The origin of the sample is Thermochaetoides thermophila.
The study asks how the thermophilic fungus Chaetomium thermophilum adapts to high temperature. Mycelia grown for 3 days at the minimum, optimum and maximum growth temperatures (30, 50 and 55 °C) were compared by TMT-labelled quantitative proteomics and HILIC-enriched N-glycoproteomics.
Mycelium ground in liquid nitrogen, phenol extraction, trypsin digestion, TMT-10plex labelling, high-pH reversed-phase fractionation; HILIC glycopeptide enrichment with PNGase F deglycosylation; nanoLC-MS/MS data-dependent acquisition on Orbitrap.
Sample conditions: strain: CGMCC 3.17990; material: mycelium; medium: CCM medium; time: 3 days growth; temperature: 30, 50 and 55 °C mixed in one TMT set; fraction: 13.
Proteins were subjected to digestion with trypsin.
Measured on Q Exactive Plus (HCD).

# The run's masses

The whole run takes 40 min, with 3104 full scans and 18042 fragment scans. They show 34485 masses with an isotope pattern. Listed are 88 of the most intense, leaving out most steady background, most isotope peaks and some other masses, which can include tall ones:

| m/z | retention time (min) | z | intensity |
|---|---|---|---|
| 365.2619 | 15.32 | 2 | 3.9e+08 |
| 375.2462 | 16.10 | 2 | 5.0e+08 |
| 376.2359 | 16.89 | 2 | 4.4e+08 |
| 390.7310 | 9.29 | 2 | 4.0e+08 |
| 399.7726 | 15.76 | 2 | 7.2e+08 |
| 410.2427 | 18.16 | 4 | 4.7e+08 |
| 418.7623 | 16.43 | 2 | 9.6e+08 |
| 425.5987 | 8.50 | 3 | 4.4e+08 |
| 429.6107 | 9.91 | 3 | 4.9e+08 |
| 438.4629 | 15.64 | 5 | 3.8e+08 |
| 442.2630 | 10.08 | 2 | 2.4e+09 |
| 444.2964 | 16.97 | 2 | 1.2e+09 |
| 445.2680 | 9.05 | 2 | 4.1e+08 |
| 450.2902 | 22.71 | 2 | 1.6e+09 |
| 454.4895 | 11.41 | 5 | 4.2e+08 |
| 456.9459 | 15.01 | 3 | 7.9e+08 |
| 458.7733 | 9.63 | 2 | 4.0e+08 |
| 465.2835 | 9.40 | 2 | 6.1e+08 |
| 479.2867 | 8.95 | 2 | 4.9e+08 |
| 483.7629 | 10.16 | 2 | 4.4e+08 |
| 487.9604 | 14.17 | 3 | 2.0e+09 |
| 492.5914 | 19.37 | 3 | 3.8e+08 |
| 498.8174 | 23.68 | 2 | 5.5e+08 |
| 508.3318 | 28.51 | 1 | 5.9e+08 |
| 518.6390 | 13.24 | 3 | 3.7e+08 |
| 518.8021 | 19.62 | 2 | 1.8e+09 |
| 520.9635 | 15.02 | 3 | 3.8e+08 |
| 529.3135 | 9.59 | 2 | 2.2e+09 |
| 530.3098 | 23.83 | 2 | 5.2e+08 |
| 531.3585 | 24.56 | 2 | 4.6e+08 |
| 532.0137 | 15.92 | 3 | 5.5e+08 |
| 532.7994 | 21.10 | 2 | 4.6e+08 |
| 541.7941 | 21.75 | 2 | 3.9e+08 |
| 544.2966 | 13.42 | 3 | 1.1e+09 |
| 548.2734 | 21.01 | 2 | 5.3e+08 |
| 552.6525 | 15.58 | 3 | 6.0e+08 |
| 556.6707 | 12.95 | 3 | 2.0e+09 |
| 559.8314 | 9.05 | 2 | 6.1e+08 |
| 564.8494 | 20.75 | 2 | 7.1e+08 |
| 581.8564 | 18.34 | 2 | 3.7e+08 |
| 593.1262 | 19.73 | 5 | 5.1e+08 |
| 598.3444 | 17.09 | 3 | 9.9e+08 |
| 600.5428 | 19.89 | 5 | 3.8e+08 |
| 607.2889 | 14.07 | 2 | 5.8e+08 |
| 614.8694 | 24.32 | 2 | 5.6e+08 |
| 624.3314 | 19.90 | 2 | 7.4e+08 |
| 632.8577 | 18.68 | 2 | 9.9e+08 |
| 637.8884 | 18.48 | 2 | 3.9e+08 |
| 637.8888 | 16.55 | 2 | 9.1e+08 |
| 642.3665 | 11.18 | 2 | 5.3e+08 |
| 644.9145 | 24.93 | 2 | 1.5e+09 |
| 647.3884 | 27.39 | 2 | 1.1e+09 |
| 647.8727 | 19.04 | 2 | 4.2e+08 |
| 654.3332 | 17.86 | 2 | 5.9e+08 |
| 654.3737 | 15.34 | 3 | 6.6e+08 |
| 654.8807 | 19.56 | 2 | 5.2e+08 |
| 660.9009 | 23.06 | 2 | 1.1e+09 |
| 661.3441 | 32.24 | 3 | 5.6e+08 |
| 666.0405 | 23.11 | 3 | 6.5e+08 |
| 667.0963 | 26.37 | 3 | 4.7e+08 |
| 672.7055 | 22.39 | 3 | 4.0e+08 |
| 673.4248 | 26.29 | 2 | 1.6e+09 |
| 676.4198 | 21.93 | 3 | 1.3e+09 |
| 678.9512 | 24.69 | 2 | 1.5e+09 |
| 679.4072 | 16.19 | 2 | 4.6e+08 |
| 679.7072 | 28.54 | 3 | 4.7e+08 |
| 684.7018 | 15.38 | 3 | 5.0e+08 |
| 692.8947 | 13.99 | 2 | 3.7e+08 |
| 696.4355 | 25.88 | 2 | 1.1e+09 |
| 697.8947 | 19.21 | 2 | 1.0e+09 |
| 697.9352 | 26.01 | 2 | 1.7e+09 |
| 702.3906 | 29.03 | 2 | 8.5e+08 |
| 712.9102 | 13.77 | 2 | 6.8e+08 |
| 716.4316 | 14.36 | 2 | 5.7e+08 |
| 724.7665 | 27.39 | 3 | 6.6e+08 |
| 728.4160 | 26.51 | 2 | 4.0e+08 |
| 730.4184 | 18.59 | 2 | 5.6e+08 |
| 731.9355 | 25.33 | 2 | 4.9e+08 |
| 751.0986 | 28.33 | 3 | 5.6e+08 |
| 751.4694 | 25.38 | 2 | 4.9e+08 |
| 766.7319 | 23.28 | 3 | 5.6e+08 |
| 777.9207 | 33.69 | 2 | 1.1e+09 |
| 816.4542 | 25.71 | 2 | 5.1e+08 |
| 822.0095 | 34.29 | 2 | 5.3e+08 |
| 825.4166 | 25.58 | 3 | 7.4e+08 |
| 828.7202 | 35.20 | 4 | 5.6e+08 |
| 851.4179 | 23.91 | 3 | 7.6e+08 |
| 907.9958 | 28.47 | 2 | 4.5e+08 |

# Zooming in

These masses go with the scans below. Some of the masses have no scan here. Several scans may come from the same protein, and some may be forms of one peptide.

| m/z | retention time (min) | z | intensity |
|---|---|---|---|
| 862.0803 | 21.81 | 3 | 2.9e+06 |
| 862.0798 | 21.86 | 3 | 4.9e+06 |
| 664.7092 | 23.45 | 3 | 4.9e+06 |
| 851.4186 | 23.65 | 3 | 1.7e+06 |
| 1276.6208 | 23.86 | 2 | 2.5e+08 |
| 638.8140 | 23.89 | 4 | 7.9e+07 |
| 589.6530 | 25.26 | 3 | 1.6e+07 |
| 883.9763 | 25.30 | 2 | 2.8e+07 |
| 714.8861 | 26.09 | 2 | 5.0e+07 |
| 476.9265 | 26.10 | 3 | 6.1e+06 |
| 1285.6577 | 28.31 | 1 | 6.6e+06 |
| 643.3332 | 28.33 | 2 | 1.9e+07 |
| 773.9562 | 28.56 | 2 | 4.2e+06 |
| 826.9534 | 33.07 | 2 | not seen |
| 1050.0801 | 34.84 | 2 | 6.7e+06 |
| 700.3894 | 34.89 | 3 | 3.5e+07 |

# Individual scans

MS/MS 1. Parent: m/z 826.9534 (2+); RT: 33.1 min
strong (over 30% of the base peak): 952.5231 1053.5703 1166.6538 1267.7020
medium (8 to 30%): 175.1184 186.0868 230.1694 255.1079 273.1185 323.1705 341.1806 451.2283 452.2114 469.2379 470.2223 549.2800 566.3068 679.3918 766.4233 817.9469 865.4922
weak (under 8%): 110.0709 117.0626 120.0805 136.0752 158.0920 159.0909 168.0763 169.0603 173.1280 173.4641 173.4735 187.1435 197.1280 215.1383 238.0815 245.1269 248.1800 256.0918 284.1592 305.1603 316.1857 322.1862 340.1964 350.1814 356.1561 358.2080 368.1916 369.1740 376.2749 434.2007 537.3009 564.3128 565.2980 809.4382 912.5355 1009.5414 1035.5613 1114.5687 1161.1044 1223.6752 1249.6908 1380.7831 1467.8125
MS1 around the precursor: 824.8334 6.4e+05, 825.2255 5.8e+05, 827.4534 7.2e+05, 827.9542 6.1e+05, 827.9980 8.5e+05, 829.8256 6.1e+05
Match: QGSITITSVSLPFFR
Estimated confidence: 0.99
From: Glucoamylase (CTHT_0002240, G0RZA2, Chaetomium thermophilum)
Interpreted peaks: 120.0805 is imm. F | 158.0920 is a2 | 168.0763 is b2-H2O | 169.0603 is b2-NH3 | 175.1184 is y1 | 186.0868 is b2 | 187.1435 is IT-CO internal | 197.1280 is IT-H2O internal | 215.1383 is IT internal | 245.1269 is a3 | 255.1079 is b3-H2O | 256.0918 is b3-NH3 | 273.1185 is b3 | 305.1603 is y2-NH3 | 316.1857 is TIT internal | 322.1862 is y2 | 368.1916 is b4-H2O | 369.1740 is b4-NH3 | 469.2379 is b5-H2O | 470.2223 is b5-NH3 | 549.2800 is y4-NH3 | 566.3068 is y4 | 679.3918 is y5 | 766.4233 is y6 | 817.9469 is prec-H2O^2+ | 865.4922 is y7 | 952.5231 is y8 | 1035.5613 is y9-H2O | 1053.5703 is y9 | 1166.6538 is y10 | 1249.6908 is y11-H2O | 1267.7020 is y11 | 1380.7831 is y12 | 1467.8125 is y13

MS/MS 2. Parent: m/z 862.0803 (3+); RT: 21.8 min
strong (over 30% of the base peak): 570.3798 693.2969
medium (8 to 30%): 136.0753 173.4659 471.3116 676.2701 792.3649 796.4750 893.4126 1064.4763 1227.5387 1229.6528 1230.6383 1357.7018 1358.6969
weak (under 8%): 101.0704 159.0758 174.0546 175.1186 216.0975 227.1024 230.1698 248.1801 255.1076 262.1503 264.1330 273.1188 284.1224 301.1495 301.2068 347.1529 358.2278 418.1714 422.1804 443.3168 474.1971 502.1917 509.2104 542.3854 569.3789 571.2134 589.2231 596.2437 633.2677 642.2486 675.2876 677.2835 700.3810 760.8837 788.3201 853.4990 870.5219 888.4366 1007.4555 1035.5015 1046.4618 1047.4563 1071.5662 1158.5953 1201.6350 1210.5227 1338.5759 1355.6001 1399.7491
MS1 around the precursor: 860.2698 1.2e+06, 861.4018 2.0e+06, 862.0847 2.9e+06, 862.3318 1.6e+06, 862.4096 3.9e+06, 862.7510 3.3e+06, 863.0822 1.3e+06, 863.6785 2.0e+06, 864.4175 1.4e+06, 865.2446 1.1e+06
Match: [+229.1629]-AGIVPEGW[+31.9898]SAQYGNTVPSSC[+57.0215]SR
Estimated confidence: 0.90
From: Glucoamylase (CTHT_0002240, G0RZA2, Chaetomium thermophilum)
Interpreted peaks: 101.0704 is imm. Q | 136.0753 is imm. Y | 159.0758 is SA internal | 175.1186 is y1 | 216.0975 is NT internal | 227.1024 is PE internal | 230.1698 is intact tag | 255.1076 is y4^2+ | 262.1503 is y2 | 273.1188 is GNT internal | 284.1224 is PEG internal | 301.2068 is b1 | 347.1529 is y6^2+ | 358.2278 is b2 | 422.1804 is y3 | 443.3168 is a3 | 471.3116 is b3 | 502.1917 is PEGW[+31.9898] internal | 509.2104 is y4 | 542.3854 is a4 | 570.3798 is b4 | 589.2231 is PEGW[+31.9898]S internal | 596.2437 is y5 | 675.2876 is y6-H2O | 676.2701 is y6-NH3 | 693.2969 is y6 | 792.3649 is y7 | 796.4750 is b6 | 853.4990 is b7 | 893.4126 is y8 | 1007.4555 is y9 | 1046.4618 is y10-H2O | 1047.4563 is y10-NH3 | 1064.4763 is y10 | 1071.5662 is b8 | 1158.5953 is b9 | 1210.5227 is y11-NH3 | 1227.5387 is y11 | 1338.5759 is y12-NH3 | 1355.6001 is y12 | 1357.7018 is b11 | 1358.6969 is b11 iso1

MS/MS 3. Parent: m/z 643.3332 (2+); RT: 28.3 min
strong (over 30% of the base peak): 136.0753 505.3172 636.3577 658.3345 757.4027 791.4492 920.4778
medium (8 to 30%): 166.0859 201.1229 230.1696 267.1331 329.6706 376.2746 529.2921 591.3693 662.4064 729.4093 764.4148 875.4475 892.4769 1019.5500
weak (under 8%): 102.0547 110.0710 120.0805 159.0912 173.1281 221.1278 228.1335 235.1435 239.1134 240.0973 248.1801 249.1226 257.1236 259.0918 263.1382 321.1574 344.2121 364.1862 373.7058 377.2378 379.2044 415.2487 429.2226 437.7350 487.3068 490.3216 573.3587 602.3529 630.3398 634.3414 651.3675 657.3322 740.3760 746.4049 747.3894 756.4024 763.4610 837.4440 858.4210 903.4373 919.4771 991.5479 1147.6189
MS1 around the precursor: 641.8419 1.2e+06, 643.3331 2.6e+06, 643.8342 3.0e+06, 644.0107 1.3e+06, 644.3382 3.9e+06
Match: [+229.1629]-NANEVYVTF
Estimated confidence: 0.99
From: Glucoamylase (CTHT_0002240, G0RZA2, Chaetomium thermophilum)
Interpreted peaks: 102.0547 is imm. E | 120.0805 is imm. F | 136.0753 is imm. Y | 166.0859 is y1 | 173.1281 is VT-CO internal | 201.1229 is VT internal | 230.1696 is intact tag | 235.1435 is VY-CO internal | 249.1226 is y2-H2O | 263.1382 is VY internal | 267.1331 is y2 | 344.2121 is b1 | 364.1862 is YVT internal | 415.2487 is b2 | 529.2921 is b3 | 630.3398 is a4 | 658.3345 is b4 | 729.4093 is a5 | 740.3760 is b5-NH3 | 757.4027 is b5 | 903.4373 is b6-NH3

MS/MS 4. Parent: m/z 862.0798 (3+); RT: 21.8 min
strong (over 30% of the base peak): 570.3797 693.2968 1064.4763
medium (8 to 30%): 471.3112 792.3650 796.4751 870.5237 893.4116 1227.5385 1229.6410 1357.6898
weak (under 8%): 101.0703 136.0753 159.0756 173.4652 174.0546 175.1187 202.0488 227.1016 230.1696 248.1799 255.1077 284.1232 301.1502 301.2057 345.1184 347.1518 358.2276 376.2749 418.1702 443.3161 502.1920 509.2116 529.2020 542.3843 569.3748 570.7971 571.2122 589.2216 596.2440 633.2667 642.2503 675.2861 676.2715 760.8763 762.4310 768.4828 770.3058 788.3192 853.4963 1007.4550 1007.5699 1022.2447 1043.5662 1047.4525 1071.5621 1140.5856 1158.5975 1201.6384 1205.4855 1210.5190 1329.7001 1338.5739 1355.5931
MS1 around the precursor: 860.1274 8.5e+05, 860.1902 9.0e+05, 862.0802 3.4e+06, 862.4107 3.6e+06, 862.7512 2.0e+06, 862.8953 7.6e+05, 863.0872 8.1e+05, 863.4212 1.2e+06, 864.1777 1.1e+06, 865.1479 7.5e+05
Same precursor as scan 2 and at about the same time. Recurring here: that scan's y6, y6^2+, y7, y8, y9, y10, y11 and y12.
Match: [+229.1629]-AGIVPEGW[+31.9898]SAQYGNTVPSSC[+57.0215]SR
Estimated confidence: 0.90
From: Glucoamylase (CTHT_0002240, G0RZA2, Chaetomium thermophilum)
Interpreted peaks: 101.0703 is imm. Q | 136.0753 is imm. Y | 159.0756 is SA internal | 175.1187 is y1 | 227.1016 is PE internal | 230.1696 is intact tag | 255.1077 is y4^2+ | 284.1232 is PEG internal | 301.2057 is b1 | 347.1518 is y6^2+ | 358.2276 is b2 | 443.3161 is a3 | 471.3112 is b3 | 502.1920 is PEGW[+31.9898] internal | 509.2116 is y4 | 542.3843 is a4 | 570.3797 is b4 | 589.2216 is PEGW[+31.9898]S internal | 596.2440 is y5 | 675.2861 is y6-H2O | 676.2715 is y6-NH3 | 693.2968 is y6 | 768.4828 is a6 | 792.3650 is y7 | 796.4751 is b6 | 853.4963 is b7 | 893.4116 is y8 | 1007.4550 is y9 | 1043.5662 is a8 | 1047.4525 is y10-NH3 | 1064.4763 is y10 | 1071.5621 is b8 | 1140.5856 is b9-H2O | 1158.5975 is b9 | 1201.6384 is a10 | 1210.5190 is y11-NH3 | 1227.5385 is y11 | 1229.6410 is b10 | 1329.7001 is a11 | 1338.5739 is y12-NH3 | 1355.5931 is y12 | 1357.6898 is b11

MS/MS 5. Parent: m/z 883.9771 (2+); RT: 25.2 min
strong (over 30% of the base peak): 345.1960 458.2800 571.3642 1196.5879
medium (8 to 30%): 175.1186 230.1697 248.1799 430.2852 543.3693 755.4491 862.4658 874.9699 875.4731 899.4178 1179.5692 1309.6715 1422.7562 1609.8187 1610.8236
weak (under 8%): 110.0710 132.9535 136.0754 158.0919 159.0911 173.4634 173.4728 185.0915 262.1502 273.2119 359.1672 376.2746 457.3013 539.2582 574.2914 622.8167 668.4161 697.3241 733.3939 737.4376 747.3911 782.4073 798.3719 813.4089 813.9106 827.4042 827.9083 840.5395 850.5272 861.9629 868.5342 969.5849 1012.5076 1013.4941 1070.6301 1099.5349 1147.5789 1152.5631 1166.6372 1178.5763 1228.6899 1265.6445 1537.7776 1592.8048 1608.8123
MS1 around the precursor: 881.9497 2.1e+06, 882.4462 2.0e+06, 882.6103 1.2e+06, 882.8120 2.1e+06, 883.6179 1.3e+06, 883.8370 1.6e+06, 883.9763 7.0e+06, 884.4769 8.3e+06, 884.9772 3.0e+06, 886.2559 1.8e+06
Match: [+229.1629]-DLLPSITTGTYNSR
Estimated confidence: 0.99
From: Glucoamylase (CTHT_0002240, G0RZA2, Chaetomium thermophilum)
Interpreted peaks: 136.0754 is imm. Y | 158.0919 is y1-NH3 | 175.1186 is y1 | 185.0915 is PS internal | 230.1697 is intact tag | 262.1502 is y2 | 345.1960 is b1 | 359.1672 is y3-NH3 | 430.2852 is a2 | 458.2800 is b2 | 539.2582 is y4 | 543.3693 is a3 | 571.3642 is b3 | 668.4161 is b4 | 697.3241 is y6 | 737.4376 is b5-H2O | 755.4491 is b5 | 798.3719 is y7 | 840.5395 is a6 | 850.5272 is b6-H2O | 868.5342 is b6 | 874.9699 is prec-H2O^2+ | 875.4731 is prec-H2O^2+ iso1 | 899.4178 is y8 | 969.5849 is b7 | 1012.5076 is y9 | 1070.6301 is b8 | 1099.5349 is y10 | 1178.5763 is y11-H2O | 1179.5692 is y11-NH3 | 1196.5879 is y11 | 1228.6899 is b10 | 1309.6715 is y12 | 1422.7562 is y13

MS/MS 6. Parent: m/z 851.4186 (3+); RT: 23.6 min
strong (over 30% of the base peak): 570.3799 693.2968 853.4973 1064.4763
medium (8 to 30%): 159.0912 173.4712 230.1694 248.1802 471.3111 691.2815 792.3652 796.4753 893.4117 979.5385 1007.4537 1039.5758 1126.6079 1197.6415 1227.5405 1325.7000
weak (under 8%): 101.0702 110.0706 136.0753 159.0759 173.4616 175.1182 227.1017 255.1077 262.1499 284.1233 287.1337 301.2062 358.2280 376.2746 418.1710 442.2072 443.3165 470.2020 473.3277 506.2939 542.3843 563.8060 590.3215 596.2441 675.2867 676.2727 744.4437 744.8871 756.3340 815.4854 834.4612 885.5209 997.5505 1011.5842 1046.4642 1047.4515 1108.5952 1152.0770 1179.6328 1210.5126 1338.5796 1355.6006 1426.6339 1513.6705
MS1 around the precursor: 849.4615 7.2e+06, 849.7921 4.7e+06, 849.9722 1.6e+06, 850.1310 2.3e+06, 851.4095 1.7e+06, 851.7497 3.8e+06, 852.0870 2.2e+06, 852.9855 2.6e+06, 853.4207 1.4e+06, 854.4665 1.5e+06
Against scan 4, the neutral mass is about 31.98 Da lighter. Shared peaks include scan 4's y5, y6, y7, y8, y9, y10, y11 and y12. Moved by the same mass: that scan's b8 to 1039.5758, b9 to 1126.6079, b10 to 1197.6415, b11 to 1325.7000.
Match: [+229.1629]-AGIVPEGWSAQYGNTVPSSC[+57.0215]SR
Estimated confidence: 0.99
From: Glucoamylase (CTHT_0002240, G0RZA2, Chaetomium thermophilum)
Interpreted peaks: 101.0702 is imm. Q | 136.0753 is imm. Y | 159.0759 is SA internal | 159.0912 is imm. W | 175.1182 is y1 | 227.1017 is PE internal | 230.1694 is intact tag | 255.1077 is y4^2+ | 262.1499 is y2 | 284.1233 is PEG internal | 287.1337 is SAQ internal | 301.2062 is b1 | 358.2280 is b2 | 443.3165 is a3 | 470.2020 is PEGW internal | 471.3111 is b3 | 542.3843 is a4 | 570.3799 is b4 | 596.2441 is y5 | 675.2867 is y6-H2O | 676.2727 is y6-NH3 | 693.2968 is y6 | 792.3652 is y7 | 796.4753 is b6 | 853.4973 is b7 | 893.4117 is y8 | 1007.4537 is y9 | 1011.5842 is a8 | 1039.5758 is b8 | 1046.4642 is y10-H2O | 1047.4515 is y10-NH3 | 1064.4763 is y10 | 1108.5952 is b9-H2O | 1126.6079 is b9 | 1179.6328 is b10-H2O | 1197.6415 is b10 | 1210.5126 is y11-NH3 | 1227.5405 is y11 | 1325.7000 is b11 | 1338.5796 is y12-NH3 | 1355.6006 is y12 | 1426.6339 is y13 | 1513.6705 is y14

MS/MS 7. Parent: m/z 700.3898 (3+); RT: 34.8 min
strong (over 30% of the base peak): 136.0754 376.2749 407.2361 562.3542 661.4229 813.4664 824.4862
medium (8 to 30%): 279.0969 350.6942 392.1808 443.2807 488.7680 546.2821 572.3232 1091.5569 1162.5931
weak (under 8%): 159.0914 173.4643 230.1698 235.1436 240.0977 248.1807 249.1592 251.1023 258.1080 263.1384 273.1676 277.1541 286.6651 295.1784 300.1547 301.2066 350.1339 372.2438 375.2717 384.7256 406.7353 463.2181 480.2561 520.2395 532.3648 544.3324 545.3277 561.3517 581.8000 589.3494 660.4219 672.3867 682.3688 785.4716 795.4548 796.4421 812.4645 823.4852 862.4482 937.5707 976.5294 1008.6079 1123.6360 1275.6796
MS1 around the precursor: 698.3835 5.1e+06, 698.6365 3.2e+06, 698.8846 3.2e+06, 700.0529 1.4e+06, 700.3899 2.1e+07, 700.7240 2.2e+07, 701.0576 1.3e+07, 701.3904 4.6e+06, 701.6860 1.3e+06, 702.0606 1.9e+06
Match: [+229.1629]-AAAEQLYDALYVWK[+229.1629]
Estimated confidence: 0.99
From: Glucoamylase (CTHT_0002240, G0RZA2, Chaetomium thermophilum)
Interpreted peaks: 136.0754 is imm. Y | 159.0914 is imm. W | 230.1698 is intact tag | 235.1436 is YV-CO internal | 240.0977 is EQ-H2O internal | 249.1592 is LY-CO internal | 251.1023 is YD-CO internal | 258.1080 is EQ internal | 263.1384 is YV internal | 273.1676 is y2-NH3^2+ | 277.1541 is LY internal | 279.0969 is YD internal | 300.1547 is DAL internal | 301.2066 is b1 | 350.1339 is YDA internal | 372.2438 is b2 | 376.2749 is y1 | 392.1808 is LYD internal | 443.2807 is b3 | 463.2181 is LYDA internal | 520.2395 is QLYD internal | 544.3324 is a4 | 545.3277 is y2-NH3 | 562.3542 is y2 | 572.3232 is b4 | 661.4229 is y3 | 682.3688 is b5-H2O | 785.4716 is a6 | 795.4548 is b6-H2O | 796.4421 is b6-NH3 | 813.4664 is b6 | 824.4862 is y4 | 937.5707 is y5 | 976.5294 is b7 | 1008.6079 is y6 | 1091.5569 is b8 | 1123.6360 is y7 | 1162.5931 is b9 | 1275.6796 is b10

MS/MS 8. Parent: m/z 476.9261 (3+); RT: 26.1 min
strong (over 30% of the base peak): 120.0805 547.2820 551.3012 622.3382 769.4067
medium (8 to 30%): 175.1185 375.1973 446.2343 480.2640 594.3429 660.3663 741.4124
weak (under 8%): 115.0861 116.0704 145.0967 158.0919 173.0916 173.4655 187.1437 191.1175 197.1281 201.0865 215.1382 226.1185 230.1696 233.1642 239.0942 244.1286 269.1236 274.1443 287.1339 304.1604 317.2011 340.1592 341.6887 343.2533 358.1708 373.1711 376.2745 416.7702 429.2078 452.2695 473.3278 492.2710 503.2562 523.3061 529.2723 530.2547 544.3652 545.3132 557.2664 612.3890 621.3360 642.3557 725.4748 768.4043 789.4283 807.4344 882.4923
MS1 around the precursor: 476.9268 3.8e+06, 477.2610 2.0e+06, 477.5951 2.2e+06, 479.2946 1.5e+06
Match: [+229.1629]-SYAAFITAAER
Estimated confidence: 0.99
From: Glucoamylase (CTHT_0002240, G0RZA2, Chaetomium thermophilum)
Interpreted peaks: 120.0805 is imm. F | 145.0967 is TA-CO internal | 158.0919 is y1-NH3 | 173.0916 is TA internal | 175.1185 is y1 | 187.1437 is IT-CO internal | 197.1281 is IT-H2O internal | 201.0865 is AE internal | 215.1382 is IT internal | 226.1185 is TAA-H2O internal | 230.1696 is intact tag | 244.1286 is TAA internal | 274.1443 is y5^2+ | 287.1339 is y2-NH3 | 304.1604 is y2 | 317.2011 is b1 | 358.1708 is y3-NH3 | 373.1711 is TAAE internal | 375.1973 is y3 | 429.2078 is y4-NH3 | 446.2343 is y4 | 452.2695 is a2 | 480.2640 is b2 | 523.3061 is a3 | 529.2723 is y5-H2O | 530.2547 is y5-NH3 | 547.2820 is y5 | 551.3012 is b3 | 594.3429 is a4 | 622.3382 is b4 | 642.3557 is y6-H2O | 660.3663 is y6 | 741.4124 is a5 | 769.4067 is b5 | 789.4283 is y7-H2O | 807.4344 is y7 | 882.4923 is b6

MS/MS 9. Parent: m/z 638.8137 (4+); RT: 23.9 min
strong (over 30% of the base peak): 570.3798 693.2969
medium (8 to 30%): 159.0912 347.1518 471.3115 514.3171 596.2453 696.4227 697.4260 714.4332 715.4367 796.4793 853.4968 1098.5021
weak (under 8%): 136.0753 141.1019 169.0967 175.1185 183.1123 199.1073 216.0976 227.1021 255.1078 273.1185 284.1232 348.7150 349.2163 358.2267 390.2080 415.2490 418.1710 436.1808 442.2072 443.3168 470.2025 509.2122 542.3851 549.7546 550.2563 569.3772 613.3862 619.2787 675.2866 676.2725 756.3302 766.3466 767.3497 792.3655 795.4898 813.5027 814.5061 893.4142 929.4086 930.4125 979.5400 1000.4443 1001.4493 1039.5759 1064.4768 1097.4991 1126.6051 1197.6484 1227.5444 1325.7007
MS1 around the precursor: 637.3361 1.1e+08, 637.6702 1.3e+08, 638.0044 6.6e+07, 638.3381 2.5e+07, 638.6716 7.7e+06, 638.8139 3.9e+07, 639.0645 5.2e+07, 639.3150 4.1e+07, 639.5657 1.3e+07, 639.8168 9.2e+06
The same neutral mass as scan 6, at another charge and at about the same time. Shared peaks include that scan's y1, y4^2+, y5, y6, y7, y8, y10 and y11.
Match: [+229.1629]-AGIVPEGWSAQYGNTVPSSC[+57.0215]SR
Estimated confidence: 0.99
From: Glucoamylase (CTHT_0002240, G0RZA2, Chaetomium thermophilum)
Interpreted peaks: 136.0753 is imm. Y | 159.0912 is imm. W | 175.1185 is y1 | 199.1073 is PE-CO internal | 216.0976 is NT internal | 227.1021 is PE internal | 255.1078 is y4^2+ | 273.1185 is GNT internal | 284.1232 is PEG internal | 347.1518 is y6^2+ | 358.2267 is b2 | 436.1808 is YGNT internal | 443.3168 is a3 | 470.2025 is PEGW internal | 471.3115 is b3 | 509.2122 is y4 | 542.3851 is a4 | 570.3798 is b4 | 596.2453 is y5 | 675.2866 is y6-H2O | 676.2725 is y6-NH3 | 693.2969 is y6 | 792.3655 is y7 | 796.4793 is b6 | 853.4968 is b7 | 893.4142 is y8 | 1039.5759 is b8 | 1064.4768 is y10 | 1126.6051 is b9 | 1197.6484 is b10 | 1227.5444 is y11 | 1325.7007 is b11

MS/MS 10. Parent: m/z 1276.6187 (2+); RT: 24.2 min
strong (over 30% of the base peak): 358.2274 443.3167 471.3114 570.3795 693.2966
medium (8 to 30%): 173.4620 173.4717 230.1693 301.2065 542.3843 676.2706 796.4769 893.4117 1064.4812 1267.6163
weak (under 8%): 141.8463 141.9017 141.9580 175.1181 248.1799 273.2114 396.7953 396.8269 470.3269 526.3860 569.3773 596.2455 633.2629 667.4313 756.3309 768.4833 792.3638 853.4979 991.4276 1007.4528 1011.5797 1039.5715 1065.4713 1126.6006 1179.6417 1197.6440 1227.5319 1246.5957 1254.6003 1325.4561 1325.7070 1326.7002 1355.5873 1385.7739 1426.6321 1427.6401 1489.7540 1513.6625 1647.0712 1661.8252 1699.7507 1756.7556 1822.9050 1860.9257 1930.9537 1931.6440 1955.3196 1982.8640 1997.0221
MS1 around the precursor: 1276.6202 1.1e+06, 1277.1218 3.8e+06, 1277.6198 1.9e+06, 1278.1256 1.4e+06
Same neutral mass as scan 9, in a different charge state and at about the same time. The peaks in common include that scan's b11, y1, y5, y6, y7, y8, y10 and y11.
Match: [+229.1629]-AGIVPEGWSAQYGNTVPSSC[+57.0215]SR
Estimated confidence: 0.99
From: Glucoamylase (CTHT_0002240, G0RZA2, Chaetomium thermophilum)
Interpreted peaks: 175.1181 is y1 | 230.1693 is intact tag | 273.2114 is a1 | 301.2065 is b1 | 358.2274 is b2 | 443.3167 is a3 | 471.3114 is b3 | 542.3843 is a4 | 570.3795 is b4 | 596.2455 is y5 | 667.4313 is b5 | 676.2706 is y6-NH3 | 693.2966 is y6 | 768.4833 is a6 | 792.3638 is y7 | 796.4769 is b6 | 853.4979 is b7 | 893.4117 is y8 | 1007.4528 is y9 | 1011.5797 is a8 | 1039.5715 is b8 | 1064.4812 is y10 | 1126.6006 is b9 | 1179.6417 is b10-H2O | 1197.6440 is b10 | 1227.5319 is y11 | 1267.6163 is prec-H2O^2+ | 1325.7070 is b11 | 1326.7002 is b11 iso1 | 1355.5873 is y12 | 1426.6321 is y13 | 1427.6401 is y13 iso1 | 1513.6625 is y14 | 1699.7507 is y15 | 1756.7556 is y16 | 1982.8640 is y18

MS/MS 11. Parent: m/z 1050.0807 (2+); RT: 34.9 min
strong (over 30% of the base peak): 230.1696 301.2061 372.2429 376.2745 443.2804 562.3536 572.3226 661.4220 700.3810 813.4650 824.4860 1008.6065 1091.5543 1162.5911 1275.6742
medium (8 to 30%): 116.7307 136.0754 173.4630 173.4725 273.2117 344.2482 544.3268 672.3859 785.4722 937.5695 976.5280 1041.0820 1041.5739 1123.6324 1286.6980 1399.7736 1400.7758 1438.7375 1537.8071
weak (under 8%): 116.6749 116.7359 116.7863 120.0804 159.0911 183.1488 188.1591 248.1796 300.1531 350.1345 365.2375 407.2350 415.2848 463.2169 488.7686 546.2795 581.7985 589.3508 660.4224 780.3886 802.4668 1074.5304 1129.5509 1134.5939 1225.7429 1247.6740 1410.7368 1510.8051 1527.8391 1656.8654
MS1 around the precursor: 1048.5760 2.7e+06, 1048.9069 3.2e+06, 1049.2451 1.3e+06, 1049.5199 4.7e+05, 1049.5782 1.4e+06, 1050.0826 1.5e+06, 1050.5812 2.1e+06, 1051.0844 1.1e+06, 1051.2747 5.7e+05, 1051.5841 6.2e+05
The same neutral mass as scan 7, at another charge and at about the same time. Shared peaks include that scan's b10, y1, y2, y3, y4, y5, y6 and y7.
Match: [+229.1629]-AAAEQLYDALYVWK[+229.1629]
Estimated confidence: 0.99
From: Glucoamylase (CTHT_0002240, G0RZA2, Chaetomium thermophilum)
Interpreted peaks: 136.0754 is imm. Y | 159.0911 is imm. W | 230.1696 is intact tag | 273.2117 is a1 | 300.1531 is DAL internal | 301.2061 is b1 | 344.2482 is a2 | 350.1345 is YDA internal | 372.2429 is b2 | 376.2745 is y1 | 415.2848 is a3 | 443.2804 is b3 | 463.2169 is LYDA internal | 544.3268 is a4 | 562.3536 is y2 | 572.3226 is b4 | 661.4220 is y3 | 672.3859 is a5 | 700.3810 is b5 | 785.4722 is a6 | 813.4650 is b6 | 824.4860 is y4 | 937.5695 is y5 | 976.5280 is b7 | 1008.6065 is y6 | 1041.0820 is prec-H2O^2+ | 1041.5739 is prec-NH3^2+ | 1074.5304 is b8-NH3 | 1091.5543 is b8 | 1123.6324 is y7 | 1134.5939 is a9 | 1162.5911 is b9 | 1247.6740 is a10 | 1275.6742 is b10 | 1286.6980 is y8 | 1399.7736 is y9 | 1400.7758 is y9 iso1 | 1410.7368 is a11 | 1438.7375 is b11 | 1510.8051 is y10-NH3 | 1527.8391 is y10 | 1537.8071 is b12 | 1656.8654 is y11

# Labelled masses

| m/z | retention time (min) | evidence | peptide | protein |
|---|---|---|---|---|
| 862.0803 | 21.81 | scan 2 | [+229.1629]-AGIVPEGW[+31.9898]SAQYGNTVPSSC[+57.0215]SR | Glucoamylase (G0RZA2) |
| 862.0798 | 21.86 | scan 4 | [+229.1629]-AGIVPEGW[+31.9898]SAQYGNTVPSSC[+57.0215]SR | Glucoamylase (G0RZA2) |
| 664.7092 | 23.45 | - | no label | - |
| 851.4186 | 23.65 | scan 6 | [+229.1629]-AGIVPEGWSAQYGNTVPSSC[+57.0215]SR | Glucoamylase (G0RZA2) |
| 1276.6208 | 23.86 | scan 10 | [+229.1629]-AGIVPEGWSAQYGNTVPSSC[+57.0215]SR | Glucoamylase (G0RZA2) |
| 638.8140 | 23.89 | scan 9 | [+229.1629]-AGIVPEGWSAQYGNTVPSSC[+57.0215]SR | Glucoamylase (G0RZA2) |
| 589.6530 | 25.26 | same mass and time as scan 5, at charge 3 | [+229.1629]-DLLPSITTGTYNSR | Glucoamylase (G0RZA2) |
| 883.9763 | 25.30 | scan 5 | [+229.1629]-DLLPSITTGTYNSR | Glucoamylase (G0RZA2) |
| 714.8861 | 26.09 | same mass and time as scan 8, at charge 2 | [+229.1629]-SYAAFITAAER | Glucoamylase (G0RZA2) |
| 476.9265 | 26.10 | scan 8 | [+229.1629]-SYAAFITAAER | Glucoamylase (G0RZA2) |
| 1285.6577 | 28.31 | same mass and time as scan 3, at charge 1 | [+229.1629]-NANEVYVTF | Glucoamylase (G0RZA2) |
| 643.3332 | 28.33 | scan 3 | [+229.1629]-NANEVYVTF | Glucoamylase (G0RZA2) |
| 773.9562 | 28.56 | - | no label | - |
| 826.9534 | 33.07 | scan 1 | QGSITITSVSLPFFR | Glucoamylase (G0RZA2) |
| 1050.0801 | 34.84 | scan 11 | [+229.1629]-AAAEQLYDALYVWK[+229.1629] | Glucoamylase (G0RZA2) |
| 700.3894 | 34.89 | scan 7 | [+229.1629]-AAAEQLYDALYVWK[+229.1629] | Glucoamylase (G0RZA2) |

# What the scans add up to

- Scans 1, 2, 3, 4, 5, 6, 7, 8, 9, 10 and 11: 6 peptides of Glucoamylase (CTHT_0002240, G0RZA2, Chaetomium thermophilum). These scans cover residues 394-407, 409-437, 489-499, 501-522 and 561-569 of its 667 residues.